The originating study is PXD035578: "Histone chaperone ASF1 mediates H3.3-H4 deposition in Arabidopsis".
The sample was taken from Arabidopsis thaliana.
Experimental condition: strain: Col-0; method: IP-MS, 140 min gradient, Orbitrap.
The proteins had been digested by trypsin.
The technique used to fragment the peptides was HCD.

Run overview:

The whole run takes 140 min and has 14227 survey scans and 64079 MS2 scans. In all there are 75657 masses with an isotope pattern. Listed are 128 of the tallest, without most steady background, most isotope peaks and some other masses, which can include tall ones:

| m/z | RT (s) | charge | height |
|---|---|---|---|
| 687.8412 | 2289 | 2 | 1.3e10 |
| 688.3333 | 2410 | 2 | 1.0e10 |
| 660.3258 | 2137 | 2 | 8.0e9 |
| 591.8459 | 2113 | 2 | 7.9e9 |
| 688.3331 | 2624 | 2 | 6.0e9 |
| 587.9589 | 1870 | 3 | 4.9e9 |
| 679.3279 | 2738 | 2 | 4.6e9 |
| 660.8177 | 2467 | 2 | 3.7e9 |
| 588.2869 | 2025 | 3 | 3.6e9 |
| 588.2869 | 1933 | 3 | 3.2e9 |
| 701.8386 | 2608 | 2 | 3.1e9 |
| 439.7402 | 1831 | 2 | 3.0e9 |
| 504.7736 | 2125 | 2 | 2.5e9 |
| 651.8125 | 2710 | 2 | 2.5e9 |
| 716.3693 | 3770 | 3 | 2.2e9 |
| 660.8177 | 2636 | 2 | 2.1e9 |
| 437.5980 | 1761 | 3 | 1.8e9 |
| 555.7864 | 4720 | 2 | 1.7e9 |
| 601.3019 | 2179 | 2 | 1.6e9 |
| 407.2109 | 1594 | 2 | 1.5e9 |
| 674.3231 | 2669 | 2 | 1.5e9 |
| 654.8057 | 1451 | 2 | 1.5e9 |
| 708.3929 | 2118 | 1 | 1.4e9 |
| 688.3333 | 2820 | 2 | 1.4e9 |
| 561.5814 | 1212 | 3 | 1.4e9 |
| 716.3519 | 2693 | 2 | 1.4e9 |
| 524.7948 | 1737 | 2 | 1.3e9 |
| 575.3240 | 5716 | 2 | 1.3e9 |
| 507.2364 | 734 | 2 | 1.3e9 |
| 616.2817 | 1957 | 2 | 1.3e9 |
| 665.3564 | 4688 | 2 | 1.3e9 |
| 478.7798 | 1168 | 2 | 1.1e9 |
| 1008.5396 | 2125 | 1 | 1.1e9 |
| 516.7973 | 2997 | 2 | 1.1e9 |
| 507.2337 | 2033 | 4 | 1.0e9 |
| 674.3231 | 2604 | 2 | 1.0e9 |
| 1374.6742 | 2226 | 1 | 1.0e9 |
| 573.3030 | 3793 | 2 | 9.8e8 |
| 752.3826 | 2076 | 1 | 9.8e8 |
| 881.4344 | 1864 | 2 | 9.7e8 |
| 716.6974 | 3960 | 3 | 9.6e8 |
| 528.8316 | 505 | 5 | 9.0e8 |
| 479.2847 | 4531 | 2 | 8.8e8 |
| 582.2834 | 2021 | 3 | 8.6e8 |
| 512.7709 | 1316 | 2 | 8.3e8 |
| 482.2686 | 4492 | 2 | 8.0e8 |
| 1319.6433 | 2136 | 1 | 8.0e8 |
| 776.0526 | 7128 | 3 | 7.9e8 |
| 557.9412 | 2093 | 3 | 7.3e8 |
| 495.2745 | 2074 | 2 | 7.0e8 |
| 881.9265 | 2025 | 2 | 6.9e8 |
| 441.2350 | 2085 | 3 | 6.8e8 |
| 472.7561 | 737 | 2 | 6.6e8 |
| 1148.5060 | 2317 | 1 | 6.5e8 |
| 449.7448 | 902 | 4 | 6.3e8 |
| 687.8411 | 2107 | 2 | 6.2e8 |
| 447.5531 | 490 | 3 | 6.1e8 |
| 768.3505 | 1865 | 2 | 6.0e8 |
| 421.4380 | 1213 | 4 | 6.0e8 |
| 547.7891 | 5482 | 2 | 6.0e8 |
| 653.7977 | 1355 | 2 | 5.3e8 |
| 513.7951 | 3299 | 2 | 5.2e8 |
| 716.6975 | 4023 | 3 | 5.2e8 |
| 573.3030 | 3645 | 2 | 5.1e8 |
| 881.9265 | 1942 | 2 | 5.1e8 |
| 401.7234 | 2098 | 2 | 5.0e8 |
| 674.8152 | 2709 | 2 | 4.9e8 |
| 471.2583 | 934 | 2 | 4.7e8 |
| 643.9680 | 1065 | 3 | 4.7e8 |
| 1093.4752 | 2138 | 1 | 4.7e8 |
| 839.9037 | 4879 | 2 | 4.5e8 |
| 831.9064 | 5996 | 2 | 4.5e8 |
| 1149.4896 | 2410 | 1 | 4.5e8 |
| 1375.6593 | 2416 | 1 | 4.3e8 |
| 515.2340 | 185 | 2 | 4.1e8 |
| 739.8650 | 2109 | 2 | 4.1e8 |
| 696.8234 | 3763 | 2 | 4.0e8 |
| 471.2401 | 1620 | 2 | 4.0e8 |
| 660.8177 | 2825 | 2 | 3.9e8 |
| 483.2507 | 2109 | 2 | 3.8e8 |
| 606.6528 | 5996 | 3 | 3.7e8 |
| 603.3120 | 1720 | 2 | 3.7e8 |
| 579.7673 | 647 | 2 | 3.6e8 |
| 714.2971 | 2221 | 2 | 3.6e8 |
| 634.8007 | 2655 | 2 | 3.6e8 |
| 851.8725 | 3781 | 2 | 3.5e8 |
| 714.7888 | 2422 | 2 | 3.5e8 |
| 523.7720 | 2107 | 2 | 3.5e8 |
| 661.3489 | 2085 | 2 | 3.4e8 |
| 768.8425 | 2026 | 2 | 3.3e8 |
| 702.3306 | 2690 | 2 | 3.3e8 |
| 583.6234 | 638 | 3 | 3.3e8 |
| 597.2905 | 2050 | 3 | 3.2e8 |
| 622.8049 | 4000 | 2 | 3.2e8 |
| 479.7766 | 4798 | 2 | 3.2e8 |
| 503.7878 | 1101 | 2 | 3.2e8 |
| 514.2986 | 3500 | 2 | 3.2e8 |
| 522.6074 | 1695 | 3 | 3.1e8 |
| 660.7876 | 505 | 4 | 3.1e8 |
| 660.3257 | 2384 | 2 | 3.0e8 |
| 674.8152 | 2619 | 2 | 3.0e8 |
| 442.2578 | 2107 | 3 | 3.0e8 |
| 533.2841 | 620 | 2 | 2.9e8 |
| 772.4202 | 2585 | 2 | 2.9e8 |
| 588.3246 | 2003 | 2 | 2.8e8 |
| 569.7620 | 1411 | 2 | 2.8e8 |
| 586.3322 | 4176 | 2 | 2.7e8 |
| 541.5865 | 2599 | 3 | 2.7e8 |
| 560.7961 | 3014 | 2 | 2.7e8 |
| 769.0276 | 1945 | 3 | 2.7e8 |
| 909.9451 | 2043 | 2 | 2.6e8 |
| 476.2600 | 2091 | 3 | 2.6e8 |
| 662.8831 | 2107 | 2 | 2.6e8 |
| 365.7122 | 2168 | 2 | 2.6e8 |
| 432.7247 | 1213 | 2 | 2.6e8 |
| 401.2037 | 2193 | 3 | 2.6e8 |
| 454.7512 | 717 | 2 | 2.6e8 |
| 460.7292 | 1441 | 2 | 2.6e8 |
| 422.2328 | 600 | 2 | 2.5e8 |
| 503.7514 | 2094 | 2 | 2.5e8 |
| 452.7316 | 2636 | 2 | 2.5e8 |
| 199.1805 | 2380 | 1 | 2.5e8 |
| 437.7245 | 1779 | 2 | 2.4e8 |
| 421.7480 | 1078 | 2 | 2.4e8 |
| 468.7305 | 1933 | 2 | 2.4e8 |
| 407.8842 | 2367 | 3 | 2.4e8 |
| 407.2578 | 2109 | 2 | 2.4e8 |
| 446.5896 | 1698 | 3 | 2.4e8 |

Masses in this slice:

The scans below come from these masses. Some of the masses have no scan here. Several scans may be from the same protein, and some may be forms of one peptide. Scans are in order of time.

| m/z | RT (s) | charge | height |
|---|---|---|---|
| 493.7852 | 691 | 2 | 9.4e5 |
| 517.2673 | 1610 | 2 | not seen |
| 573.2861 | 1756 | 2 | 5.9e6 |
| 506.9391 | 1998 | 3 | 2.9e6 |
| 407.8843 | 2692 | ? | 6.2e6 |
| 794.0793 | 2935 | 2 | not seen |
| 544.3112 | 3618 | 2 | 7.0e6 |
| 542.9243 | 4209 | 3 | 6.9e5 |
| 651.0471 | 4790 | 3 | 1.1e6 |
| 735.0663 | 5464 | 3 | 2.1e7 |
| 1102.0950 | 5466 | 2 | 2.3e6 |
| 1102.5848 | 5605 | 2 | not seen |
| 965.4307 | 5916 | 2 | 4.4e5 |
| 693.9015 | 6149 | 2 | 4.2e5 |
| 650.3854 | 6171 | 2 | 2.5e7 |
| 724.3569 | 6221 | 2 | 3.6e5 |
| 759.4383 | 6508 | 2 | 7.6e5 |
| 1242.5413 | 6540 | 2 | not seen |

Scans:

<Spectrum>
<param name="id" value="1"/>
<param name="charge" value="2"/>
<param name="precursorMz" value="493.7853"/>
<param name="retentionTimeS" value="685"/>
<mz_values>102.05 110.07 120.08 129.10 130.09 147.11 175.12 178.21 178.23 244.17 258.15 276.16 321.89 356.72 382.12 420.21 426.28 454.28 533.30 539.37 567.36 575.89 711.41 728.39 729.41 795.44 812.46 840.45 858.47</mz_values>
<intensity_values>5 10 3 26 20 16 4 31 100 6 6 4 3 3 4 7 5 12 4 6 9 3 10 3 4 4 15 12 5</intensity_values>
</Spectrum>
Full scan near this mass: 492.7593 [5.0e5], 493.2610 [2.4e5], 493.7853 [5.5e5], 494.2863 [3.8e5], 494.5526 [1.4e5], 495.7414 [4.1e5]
Assignments: 147.11 = y1 +K; 276.16 = y2 +E; 420.21 = y4 +SG; 533.30 = y5 +L; 729.41 = y7 +PV; 454.28 = b4; 567.36 = b5 +L; 711.41 = b7 +SG; 840.45 = b8 +E; 129.10 = y1-H2O; 130.09 = y1-NH3; 258.15 = y2-H2O; 812.46 = y8-H2O; 426.28 = a4; 102.05 = imm E
Potential peptides: {"RTPVLSGEK": "confident"}
From: SUN domain-containing protein 2 (SUN2, Q9SG79)

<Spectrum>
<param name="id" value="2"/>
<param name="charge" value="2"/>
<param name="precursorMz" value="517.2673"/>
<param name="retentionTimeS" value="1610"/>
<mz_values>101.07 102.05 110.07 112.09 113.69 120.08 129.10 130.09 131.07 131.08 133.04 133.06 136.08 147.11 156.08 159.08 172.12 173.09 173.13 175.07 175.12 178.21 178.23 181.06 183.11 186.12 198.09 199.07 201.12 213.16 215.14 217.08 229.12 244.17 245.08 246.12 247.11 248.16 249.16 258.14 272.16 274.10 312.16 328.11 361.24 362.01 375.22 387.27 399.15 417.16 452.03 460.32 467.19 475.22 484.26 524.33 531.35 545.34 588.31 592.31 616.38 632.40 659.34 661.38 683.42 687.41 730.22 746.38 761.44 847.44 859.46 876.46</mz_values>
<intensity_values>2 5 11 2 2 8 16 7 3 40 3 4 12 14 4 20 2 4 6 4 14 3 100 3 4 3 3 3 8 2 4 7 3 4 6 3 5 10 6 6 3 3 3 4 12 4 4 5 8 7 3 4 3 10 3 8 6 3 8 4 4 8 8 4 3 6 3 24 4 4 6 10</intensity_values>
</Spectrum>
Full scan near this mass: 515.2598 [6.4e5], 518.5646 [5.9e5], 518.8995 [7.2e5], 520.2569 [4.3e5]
Assignments: 175.12 = y1 +R; 475.22 = y4 +GNE; 588.31 = y5 +I; 659.34 = y6 +A; 746.38 = y7 +S; 859.46 = y8 +I; 175.07 = b2 +SS; 102.05 = imm E; 112.09 = imm R-NH3
Potential peptides: {"SSISAIGNER": "probable"}
From: Dynamin-2B (DRP2B, Q9LQ55) (or a close relative)

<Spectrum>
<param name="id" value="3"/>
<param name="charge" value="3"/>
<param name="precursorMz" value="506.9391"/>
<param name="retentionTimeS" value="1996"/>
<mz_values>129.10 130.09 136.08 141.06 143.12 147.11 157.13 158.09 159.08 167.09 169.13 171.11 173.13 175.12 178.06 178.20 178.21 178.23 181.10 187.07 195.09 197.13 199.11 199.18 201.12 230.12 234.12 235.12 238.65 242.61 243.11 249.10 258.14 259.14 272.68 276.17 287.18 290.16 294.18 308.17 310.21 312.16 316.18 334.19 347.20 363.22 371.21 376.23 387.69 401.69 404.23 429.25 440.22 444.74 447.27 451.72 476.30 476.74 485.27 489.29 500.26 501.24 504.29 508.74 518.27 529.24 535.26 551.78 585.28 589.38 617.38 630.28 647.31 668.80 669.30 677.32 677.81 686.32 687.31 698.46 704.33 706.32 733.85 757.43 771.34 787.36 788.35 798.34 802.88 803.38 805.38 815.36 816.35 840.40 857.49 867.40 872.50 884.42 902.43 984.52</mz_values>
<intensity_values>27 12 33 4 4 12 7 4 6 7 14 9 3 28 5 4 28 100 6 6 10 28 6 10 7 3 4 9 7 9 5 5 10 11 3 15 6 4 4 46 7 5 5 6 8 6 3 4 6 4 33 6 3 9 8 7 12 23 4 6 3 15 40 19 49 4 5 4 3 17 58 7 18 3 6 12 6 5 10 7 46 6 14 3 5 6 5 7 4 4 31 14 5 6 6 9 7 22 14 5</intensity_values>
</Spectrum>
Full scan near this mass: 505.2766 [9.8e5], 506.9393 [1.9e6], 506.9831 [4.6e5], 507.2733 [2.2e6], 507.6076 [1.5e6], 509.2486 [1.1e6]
Assignments: 175.12 = y1 +R; 276.17 = y2 +T; 347.20 = y3 +A; 404.23 = y4 +G; 518.27 = y5 +N; 647.31 = y6 +E; 704.33 = y7 +G; 805.38 = y8 +T; 902.43 = y9 +P; 451.72 = y9^2+; 171.11 = b2 +IG; 308.17 = b3 +H; 504.29 = b5 +PV; 617.38 = b6 +L; 872.50 = b9 +PTG; 158.09 = y1-NH3; 259.14 = y2-NH3; 500.26 = y5-H2O; 501.24 = y5-NH3; 630.28 = y6-NH3; 686.32 = y7-H2O; 687.31 = y7-NH3; 787.36 = y8-H2O; 788.35 = y8-NH3; 884.42 = y9-H2O; 290.16 = b3-H2O; 143.12 = a2; 476.30 = a5; 589.38 = a6; 141.06 = int. TG-H2O; 159.08 = int. TG; 167.09 = int. GH-CO; 169.13 = int. PV-CO; 181.10 = int. PT-H2O; 187.07 = int. GE; 195.09 = int. GH; 197.13 = int. PV; 199.11 = int. PT; 230.12 = int. GAT; 235.12 = int. HP; 243.11 = int. NGA; 310.21 = int. PVL; 334.19 = int. HPV; 447.27 = int. HPVL
Potential peptides: {"IGHPVLPTGENGATR": "confident"}
From: Dynamin-2B (DRP2B, Q9LQ55) (or a close relative)

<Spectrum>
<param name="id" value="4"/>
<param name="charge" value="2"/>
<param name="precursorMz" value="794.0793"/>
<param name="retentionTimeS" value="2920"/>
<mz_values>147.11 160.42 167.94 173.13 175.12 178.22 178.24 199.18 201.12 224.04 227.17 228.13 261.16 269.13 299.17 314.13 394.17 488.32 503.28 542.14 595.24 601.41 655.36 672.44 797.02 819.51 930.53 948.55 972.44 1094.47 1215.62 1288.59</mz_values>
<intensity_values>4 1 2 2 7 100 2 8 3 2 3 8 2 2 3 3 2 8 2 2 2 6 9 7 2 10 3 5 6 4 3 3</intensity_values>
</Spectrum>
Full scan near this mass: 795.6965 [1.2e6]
Assignments: nothing assigned
Potential peptides: no confident match

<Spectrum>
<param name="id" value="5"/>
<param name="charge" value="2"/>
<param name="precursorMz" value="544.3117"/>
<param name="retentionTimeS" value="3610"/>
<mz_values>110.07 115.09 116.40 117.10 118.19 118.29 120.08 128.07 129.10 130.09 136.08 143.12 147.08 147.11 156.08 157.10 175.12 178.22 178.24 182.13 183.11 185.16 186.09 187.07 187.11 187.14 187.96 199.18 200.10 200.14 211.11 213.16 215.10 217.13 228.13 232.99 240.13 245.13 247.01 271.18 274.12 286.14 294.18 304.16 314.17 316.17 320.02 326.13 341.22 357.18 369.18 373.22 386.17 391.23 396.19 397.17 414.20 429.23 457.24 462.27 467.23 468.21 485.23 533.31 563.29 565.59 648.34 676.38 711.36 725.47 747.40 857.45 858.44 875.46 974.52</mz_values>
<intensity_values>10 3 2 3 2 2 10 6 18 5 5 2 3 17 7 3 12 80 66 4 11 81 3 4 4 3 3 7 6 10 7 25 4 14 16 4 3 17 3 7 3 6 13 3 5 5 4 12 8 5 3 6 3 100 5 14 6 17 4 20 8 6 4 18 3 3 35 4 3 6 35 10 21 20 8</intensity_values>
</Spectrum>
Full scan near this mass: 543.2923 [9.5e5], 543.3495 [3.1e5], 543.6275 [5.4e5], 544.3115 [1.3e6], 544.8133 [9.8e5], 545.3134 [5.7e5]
Assignments: 175.12 = y1 +R; 304.16 = y2 +E; 747.40 = y5 +RRM; 875.46 = y6 +Q; 974.52 = y7 +V; 213.16 = b2 +LV; 341.22 = b3 +Q; 857.45 = y6-H2O; 858.44 = y6-NH3; 429.23 = y6-H2O^2+; 185.16 = a2
Potential peptides: {"LVQRRMER": "possible"}
From: Dynamin-2B (DRP2B, Q9LQ55) (or a close relative), if the peptide is right

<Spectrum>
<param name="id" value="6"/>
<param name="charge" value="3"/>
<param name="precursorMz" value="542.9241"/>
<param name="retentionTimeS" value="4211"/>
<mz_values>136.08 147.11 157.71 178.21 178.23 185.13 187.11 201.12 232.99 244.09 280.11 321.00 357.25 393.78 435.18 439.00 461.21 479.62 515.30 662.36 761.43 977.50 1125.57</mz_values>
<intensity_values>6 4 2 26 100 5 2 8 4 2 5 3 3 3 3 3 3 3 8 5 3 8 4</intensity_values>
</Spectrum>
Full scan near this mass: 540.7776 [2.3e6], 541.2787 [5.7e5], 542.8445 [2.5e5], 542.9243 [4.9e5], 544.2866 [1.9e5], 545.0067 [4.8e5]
Assignments: 147.11 = y1 +K; 515.30 = y4 +PDR; 662.36 = y5 +F; 761.43 = y6 +V; 977.50 = y8 +SE; 244.09 = b3 +AGD
Potential peptides: {"AGDVC[Carbamidomethyl]FSEVFPDRK": "probable"}
From: Serine/arginine-rich splicing factor SR30 (SR30, Q9XFR5)

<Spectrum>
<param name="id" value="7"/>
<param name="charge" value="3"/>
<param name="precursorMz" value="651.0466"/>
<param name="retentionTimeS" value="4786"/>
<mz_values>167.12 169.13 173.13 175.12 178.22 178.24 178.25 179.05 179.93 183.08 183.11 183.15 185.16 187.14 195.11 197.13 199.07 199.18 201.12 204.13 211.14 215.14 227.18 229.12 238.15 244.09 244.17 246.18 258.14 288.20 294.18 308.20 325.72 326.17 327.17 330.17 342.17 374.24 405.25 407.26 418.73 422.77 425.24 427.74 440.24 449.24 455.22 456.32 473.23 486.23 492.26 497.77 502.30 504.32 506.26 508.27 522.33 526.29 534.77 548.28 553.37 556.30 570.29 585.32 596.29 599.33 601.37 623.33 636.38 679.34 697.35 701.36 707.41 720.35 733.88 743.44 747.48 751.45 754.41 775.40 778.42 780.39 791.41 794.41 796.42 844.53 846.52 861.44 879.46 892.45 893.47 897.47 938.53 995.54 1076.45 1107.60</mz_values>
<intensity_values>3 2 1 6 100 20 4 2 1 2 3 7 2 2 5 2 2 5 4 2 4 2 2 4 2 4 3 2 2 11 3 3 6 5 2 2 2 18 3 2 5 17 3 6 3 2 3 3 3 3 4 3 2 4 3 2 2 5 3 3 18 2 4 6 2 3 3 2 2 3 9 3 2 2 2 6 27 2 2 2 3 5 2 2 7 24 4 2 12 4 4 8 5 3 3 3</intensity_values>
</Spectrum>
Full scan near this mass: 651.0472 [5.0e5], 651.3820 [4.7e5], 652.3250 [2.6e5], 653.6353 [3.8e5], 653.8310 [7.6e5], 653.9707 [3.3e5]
Assignments: 246.18 = y2 +VK; 456.32 = y4 +PL; 553.37 = y5 +P; 325.72 = y6^2+ +P; 747.48 = y7 +P; 374.24 = y7^2+; 844.53 = y8 +P; 422.77 = y8^2+; 244.09 = b2 +NE; 697.35 = b6; 796.42 = b7 +V; 897.47 = b8 +T; 449.24 = b8^2+; 497.77 = b9^2+ +P; 1107.60 = b10 +L; 679.34 = b6-H2O; 879.46 = b8-H2O; 308.20 = int. PLP; 326.17 = int. PVE; 405.25 = int. PLPP; 407.26 = int. PPLV; 502.30 = int. PLPPP; 504.32 = int. PPPLV; 526.29 = int. PVEVT; 601.37 = int. PPPPLV
Potential peptides: {"NEKPVEVTPLPPPPPLVK": "confident"}
From: cyclin-dependent kinase (AT9943_LOCUS4874, A0A7G2E4R9)

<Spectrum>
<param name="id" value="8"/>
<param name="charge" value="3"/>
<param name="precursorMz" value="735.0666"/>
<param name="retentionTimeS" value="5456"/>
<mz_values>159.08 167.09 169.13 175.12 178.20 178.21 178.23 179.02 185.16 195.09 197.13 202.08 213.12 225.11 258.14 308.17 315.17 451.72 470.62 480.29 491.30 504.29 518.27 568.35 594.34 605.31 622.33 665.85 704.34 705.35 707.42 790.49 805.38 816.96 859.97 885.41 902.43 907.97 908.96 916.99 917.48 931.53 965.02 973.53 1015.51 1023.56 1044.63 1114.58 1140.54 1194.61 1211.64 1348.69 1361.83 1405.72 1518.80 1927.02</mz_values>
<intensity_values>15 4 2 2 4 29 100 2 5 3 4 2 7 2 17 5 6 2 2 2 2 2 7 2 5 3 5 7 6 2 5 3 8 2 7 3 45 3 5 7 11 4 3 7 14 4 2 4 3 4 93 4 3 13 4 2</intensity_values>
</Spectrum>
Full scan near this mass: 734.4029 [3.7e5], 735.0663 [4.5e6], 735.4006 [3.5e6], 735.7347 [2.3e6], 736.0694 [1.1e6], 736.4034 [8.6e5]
Relative to scan 3, the neutral mass is about 684.38 Da heavier. Recurring here: that scan's y1, y5, y7, y8, y9 and y9^2+.
Assignments: 175.12 = y1 +R; 518.27 = y5; 704.34 = y7 +GE; 805.38 = y8 +T; 902.43 = y9 +P; 451.72 = y9^2+; 1015.51 = y10 +L; 1114.58 = y11 +V; 1211.64 = y12 +P; 1348.69 = y13 +H; 1405.72 = y14 +G; 1518.80 = y15 +I; 859.97 = y17^2+ +SL; 916.99 = y18^2+ +N; 973.53 = y19^2+ +L; 159.08 = b2 +SA; 258.14 = b3 +V; 885.41 = y9-NH3; 1194.61 = y12-NH3; 665.85 = y13-H2O^2+; 907.97 = y18-H2O^2+; 965.02 = y19-NH3^2+; 167.09 = int. GH-CO; 169.13 = int. PV-CO; 195.09 = int. GH; 197.13 = int. PV; 202.08 = int. NS; 308.17 = int. IGH; 315.17 = int. LNS
Potential peptides: {"SAVLNSLIGHPVLPTGENGATR": "confident"}
From: Dynamin-2B (DRP2B, Q9LQ55) (or a close relative)

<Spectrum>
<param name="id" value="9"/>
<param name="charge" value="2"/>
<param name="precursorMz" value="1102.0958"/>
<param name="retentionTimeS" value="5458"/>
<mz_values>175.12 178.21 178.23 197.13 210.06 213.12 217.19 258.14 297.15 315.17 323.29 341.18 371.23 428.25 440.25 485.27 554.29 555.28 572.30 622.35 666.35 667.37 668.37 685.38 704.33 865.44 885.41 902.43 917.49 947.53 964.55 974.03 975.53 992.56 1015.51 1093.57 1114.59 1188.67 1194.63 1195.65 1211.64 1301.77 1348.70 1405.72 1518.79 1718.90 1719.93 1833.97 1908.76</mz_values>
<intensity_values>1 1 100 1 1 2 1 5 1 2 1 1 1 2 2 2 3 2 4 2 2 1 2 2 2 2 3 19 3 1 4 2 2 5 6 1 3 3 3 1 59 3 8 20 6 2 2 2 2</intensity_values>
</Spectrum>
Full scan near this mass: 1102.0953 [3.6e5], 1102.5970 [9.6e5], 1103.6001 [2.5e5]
Same neutral mass as scan 8, in a different charge state and at about the same time. Shared peaks include that scan's y7, y9, y10, y11, y12, y13, y14 and y15.
Assignments: 175.12 = y1 +R; 704.33 = y7; 902.43 = y9 +PT; 1015.51 = y10 +L; 1114.59 = y11 +V; 1211.64 = y12 +P; 1348.70 = y13 +H; 1405.72 = y14 +G; 1518.79 = y15 +I; 1718.90 = y17 +SL; 258.14 = b3 +SAV; 371.23 = b4 +L; 485.27 = b5 +N; 572.30 = b6 +S; 685.38 = b7 +L; 992.56 = b10 +IGH; 1188.67 = b12 +PV; 1301.77 = b13 +L; 885.41 = y9-NH3; 1194.63 = y12-NH3; 666.35 = y13-NH3^2+; 554.29 = b6-H2O; 555.28 = b6-NH3; 667.37 = b7-H2O; 668.37 = b7-NH3; 975.53 = b10-NH3; 964.55 = a10; 1093.57 = parent-NH3^2+; 197.13 = int. PV; 297.15 = int. LNS-H2O; 315.17 = int. LNS; 428.25 = int. LNSL
Potential peptides: {"SAVLNSLIGHPVLPTGENGATR": "confident"}
From: Dynamin-2B (DRP2B, Q9LQ55) (or a close relative)

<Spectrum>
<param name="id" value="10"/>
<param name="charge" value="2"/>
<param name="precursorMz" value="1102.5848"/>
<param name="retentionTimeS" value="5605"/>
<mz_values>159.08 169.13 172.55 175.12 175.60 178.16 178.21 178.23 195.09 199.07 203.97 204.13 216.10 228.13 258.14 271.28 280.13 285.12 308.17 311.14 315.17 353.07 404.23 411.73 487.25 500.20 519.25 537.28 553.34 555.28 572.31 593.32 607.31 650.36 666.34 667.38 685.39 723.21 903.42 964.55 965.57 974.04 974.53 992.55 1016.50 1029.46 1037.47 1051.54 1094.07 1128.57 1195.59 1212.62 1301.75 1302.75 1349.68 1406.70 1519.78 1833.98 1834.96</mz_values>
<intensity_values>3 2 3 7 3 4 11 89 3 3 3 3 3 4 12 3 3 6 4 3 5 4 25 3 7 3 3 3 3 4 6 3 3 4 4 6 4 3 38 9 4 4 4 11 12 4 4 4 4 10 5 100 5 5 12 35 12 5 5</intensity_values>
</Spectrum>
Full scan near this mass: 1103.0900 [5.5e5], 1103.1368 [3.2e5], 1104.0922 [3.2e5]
Against scan 8, this peptide measures about 0.98 Da heavier. The peaks in common include that scan's b2, b3 and y1. Moved by the same mass: scan 8's y5 to 519.25, y9 to 903.42, y10 to 1016.50, y12 to 1212.62, y13 to 1349.68.
Assignments: 175.12 = y1 +R; 404.23 = y4 +GAT; 519.25 = y5 +N[Deamidated]; 903.42 = y9; 1016.50 = y10 +L; 1212.62 = y12 +PV; 1349.68 = y13 +H; 1406.70 = y14 +G; 1519.78 = y15 +I; 1833.98 = y18 +NSL; 974.04 = y19^2+ +L; 159.08 = b2 +SA; 258.14 = b3 +V; 572.31 = b6 +LNS; 685.39 = b7 +L; 992.55 = b10 +IGH; 1301.75 = b13 +PVL; 1195.59 = y12-NH3; 666.34 = y13-H2O^2+; 555.28 = b6-NH3; 667.38 = b7-H2O; 974.53 = b10-H2O; 1094.07 = parent-NH3^2+; 195.09 = int. GH; 228.13 = int. LN; 308.17 = int. IGH; 315.17 = int. LNS; 500.20 = int. PTGEN[Deamidated]; 1302.75 = b13 isotope
Potential peptides: {"SAVLNSLIGHPVLPTGEN[Deamidated]GATR": "confident"}
From: Dynamin-2B (DRP2B, Q9LQ55) (or a close relative)

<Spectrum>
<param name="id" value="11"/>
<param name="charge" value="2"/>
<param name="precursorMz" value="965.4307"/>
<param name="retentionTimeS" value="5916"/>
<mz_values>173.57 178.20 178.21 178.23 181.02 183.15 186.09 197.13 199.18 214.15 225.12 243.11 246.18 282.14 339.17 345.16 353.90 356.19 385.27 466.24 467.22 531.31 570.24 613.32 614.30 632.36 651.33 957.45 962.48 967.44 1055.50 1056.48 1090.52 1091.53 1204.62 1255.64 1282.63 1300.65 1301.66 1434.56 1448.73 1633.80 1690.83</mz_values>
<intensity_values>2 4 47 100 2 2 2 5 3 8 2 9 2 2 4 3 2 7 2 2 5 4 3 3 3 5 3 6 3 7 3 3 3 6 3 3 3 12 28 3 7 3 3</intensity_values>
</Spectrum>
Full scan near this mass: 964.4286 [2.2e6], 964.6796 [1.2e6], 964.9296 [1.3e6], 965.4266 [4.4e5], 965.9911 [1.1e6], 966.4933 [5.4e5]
Assignments: nothing assigned
Potential peptides: unassigned

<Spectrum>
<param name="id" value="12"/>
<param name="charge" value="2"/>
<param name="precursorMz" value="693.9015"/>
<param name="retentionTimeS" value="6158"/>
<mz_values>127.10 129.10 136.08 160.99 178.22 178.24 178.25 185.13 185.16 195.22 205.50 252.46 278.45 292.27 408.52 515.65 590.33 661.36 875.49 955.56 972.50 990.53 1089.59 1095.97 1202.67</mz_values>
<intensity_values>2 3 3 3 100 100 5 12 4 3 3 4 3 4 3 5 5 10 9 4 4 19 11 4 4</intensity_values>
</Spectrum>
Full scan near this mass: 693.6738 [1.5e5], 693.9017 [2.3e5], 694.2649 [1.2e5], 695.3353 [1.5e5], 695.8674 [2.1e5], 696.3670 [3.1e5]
Assignments: 590.33 = y5; 661.36 = y6 +A; 875.49 = y8 +TL; 990.53 = y9 +D; 1089.59 = y10 +V; 1202.67 = y11 +L; 185.13 = b2 +IA
Potential peptides: {"IALVDTLASQIRS": "confident"}
From: Dynamin-2B (DRP2B, Q9LQ55) (or a close relative)

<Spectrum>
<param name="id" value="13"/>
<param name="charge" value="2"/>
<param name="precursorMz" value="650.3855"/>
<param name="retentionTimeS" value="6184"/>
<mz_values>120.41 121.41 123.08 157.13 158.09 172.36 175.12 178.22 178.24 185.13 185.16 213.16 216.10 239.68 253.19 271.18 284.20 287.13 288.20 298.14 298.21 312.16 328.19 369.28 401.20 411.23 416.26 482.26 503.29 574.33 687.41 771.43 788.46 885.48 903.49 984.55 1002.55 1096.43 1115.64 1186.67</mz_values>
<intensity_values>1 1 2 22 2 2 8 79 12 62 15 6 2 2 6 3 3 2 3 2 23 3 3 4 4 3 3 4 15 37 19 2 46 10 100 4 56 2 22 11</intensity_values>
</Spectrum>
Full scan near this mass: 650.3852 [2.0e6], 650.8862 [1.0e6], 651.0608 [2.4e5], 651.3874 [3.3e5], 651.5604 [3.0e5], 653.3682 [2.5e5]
Compared with scan 12, this peptide measures about 87.03 Da lighter. Recurring here: that scan's b2. Shifted by that mass: scan 12's y5 to 503.29 (y4 here), y6 to 574.33 (y5 here), y8 to 788.46 (y7 here), y9 to 903.49 (y8 here), y10 to 1002.55 (y9 here).
Assignments: 175.12 = y1 +R; 288.20 = y2 +I; 416.26 = y3 +Q; 503.29 = y4 +S; 574.33 = y5 +A; 687.41 = y6 +L; 788.46 = y7 +T; 903.49 = y8 +D; 1002.55 = y9 +V; 1115.64 = y10 +L; 1186.67 = y11 +A; 185.13 = b2 +IA; 298.21 = b3 +L; 158.09 = y1-NH3; 271.18 = y2-NH3; 771.43 = y7-NH3; 885.48 = y8-H2O; 984.55 = y9-H2O; 157.13 = a2; 185.16 = int. LV-CO; 213.16 = int. LV; 216.10 = int. SQ; 284.20 = int. ALV; 287.13 = int. ASQ; 328.19 = int. LVD; 401.20 = int. DTLA
Potential peptides: {"IALVDTLASQIR": "confident"}
From: Dynamin-2B (DRP2B, Q9LQ55) (or a close relative)

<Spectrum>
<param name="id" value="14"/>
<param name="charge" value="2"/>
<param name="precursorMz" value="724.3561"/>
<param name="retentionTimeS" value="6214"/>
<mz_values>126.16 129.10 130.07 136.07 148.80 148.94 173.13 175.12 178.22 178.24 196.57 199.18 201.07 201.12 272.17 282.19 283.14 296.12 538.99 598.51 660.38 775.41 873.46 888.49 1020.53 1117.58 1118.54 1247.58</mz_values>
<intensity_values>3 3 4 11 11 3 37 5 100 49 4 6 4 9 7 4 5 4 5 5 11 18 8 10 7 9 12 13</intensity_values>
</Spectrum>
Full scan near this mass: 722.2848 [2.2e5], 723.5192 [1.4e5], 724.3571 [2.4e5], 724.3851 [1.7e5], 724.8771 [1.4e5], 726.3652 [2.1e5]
Assignments: 175.12 = y1 +R; 272.17 = y2 +P; 660.38 = y5 +LQF; 775.41 = y6 +D; 888.49 = y7 +L; 1118.54 = y9 +DD; 1247.58 = y10 +E; 201.12 = b2 +SI; 173.13 = a2
Potential peptides: {"SIEDDLDLQFPR": "confident"}
From: Red chlorophyll catabolite reductase, chloroplastic (RCCR, Q8LDU4)

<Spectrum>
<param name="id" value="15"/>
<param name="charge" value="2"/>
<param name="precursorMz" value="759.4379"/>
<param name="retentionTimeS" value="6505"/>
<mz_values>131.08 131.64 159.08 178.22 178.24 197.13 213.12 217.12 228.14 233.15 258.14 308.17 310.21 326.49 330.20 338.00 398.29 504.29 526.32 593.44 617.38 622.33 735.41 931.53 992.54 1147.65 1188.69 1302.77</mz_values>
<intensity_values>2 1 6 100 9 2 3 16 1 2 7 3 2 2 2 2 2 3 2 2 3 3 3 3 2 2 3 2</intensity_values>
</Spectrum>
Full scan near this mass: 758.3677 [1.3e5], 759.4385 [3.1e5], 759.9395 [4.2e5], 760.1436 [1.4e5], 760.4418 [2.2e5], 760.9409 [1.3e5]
Compared with scan 9, the neutral mass is about 685.32 Da lighter. Recurring here: scan 9's b3 and b12. Shifted by that mass: scan 9's y9 to 217.12 (y2 here), y10 to 330.20 (y3 here), y12 to 526.32 (y5 here).
Assignments: 217.12 = y2 +PT; 330.20 = y3 +L; 526.32 = y5 +PV; 1147.65 = y11; 159.08 = b2 +SA; 258.14 = b3 +V; 1188.69 = b12; 131.08 = a2; 308.17 = int. IGH; 310.21 = int. PVL
Potential peptides: {"SAVLNSLIGHPVLPT": "probable"}
From: Dynamin-2B (DRP2B, Q9LQ55) (or a close relative)

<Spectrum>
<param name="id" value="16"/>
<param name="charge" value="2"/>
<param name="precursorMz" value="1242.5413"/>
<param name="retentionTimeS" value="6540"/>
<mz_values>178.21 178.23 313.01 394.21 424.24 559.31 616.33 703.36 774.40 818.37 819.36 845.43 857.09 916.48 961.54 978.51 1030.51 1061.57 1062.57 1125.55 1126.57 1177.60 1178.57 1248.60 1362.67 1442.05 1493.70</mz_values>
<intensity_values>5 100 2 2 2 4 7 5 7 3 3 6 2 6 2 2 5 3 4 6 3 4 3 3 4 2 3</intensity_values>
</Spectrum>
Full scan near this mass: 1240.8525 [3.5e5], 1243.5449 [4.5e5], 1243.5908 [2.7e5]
Assignments: 559.31 = y5; 616.33 = y6 +G; 703.36 = y7 +S; 774.40 = y8 +A; 845.43 = y9 +A; 916.48 = y10 +A; 1030.51 = y11 +N; 1177.60 = y12 +F; 1248.60 = y13 +A; 1362.67 = y14 +N; 1493.70 = y15 +M
Potential peptides: {"TNGGSSGEDWMNAFNAAASGPDSLK": "probable"}
From: Dynamin-2B (DRP2B, Q9LQ55)

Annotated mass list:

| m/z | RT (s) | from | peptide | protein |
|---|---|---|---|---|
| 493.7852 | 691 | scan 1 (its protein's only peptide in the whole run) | RTPVLSGEK | SUN2 (rests on one peptide) |
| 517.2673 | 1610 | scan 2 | SSISAIGNER | DRP2B (or a close relative) |
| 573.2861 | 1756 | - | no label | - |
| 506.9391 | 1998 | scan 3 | IGHPVLPTGENGATR | DRP2B (or a close relative) |
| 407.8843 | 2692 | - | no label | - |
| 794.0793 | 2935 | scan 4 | no label | - |
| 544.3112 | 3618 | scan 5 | LVQRRMER (uncertain) | DRP2B (or a close relative), if the peptide is right |
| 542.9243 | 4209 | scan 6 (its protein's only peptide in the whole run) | AGDVC[Carbamidomethyl]FSEVFPDRK | SR30 (rests on one peptide) |
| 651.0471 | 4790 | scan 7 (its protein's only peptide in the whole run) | NEKPVEVTPLPPPPPLVK | cyclin-dependent kinase (A0A7G2E4R9) (rests on one peptide) |
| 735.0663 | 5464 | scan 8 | SAVLNSLIGHPVLPTGENGATR | DRP2B (or a close relative) |
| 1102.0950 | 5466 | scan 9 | SAVLNSLIGHPVLPTGENGATR | DRP2B (or a close relative) |
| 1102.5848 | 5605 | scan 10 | SAVLNSLIGHPVLPTGEN[Deamidated]GATR | DRP2B (or a close relative) |
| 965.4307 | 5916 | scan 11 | no label | - |
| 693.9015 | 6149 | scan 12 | IALVDTLASQIRS | DRP2B (or a close relative) |
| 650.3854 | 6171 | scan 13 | IALVDTLASQIR | DRP2B (or a close relative) |
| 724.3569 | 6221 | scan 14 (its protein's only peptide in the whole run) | SIEDDLDLQFPR | RCCR (rests on one peptide) |
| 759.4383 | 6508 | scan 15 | SAVLNSLIGHPVLPT | DRP2B (or a close relative) |
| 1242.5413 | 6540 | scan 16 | TNGGSSGEDWMNAFNAAASGPDSLK | DRP2B |

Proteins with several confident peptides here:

- Scans 2, 3, 8, 9, 10, 12, 13, 15 and 16: 7 peptides of Dynamin-2B (DRP2B, Q9LQ55). These scans cover residues 52-73, 284-296, 781-790 and 847-871 of its 920 residues. 6 of the peptides could also come from a close relative. Scan 5 may belong here too.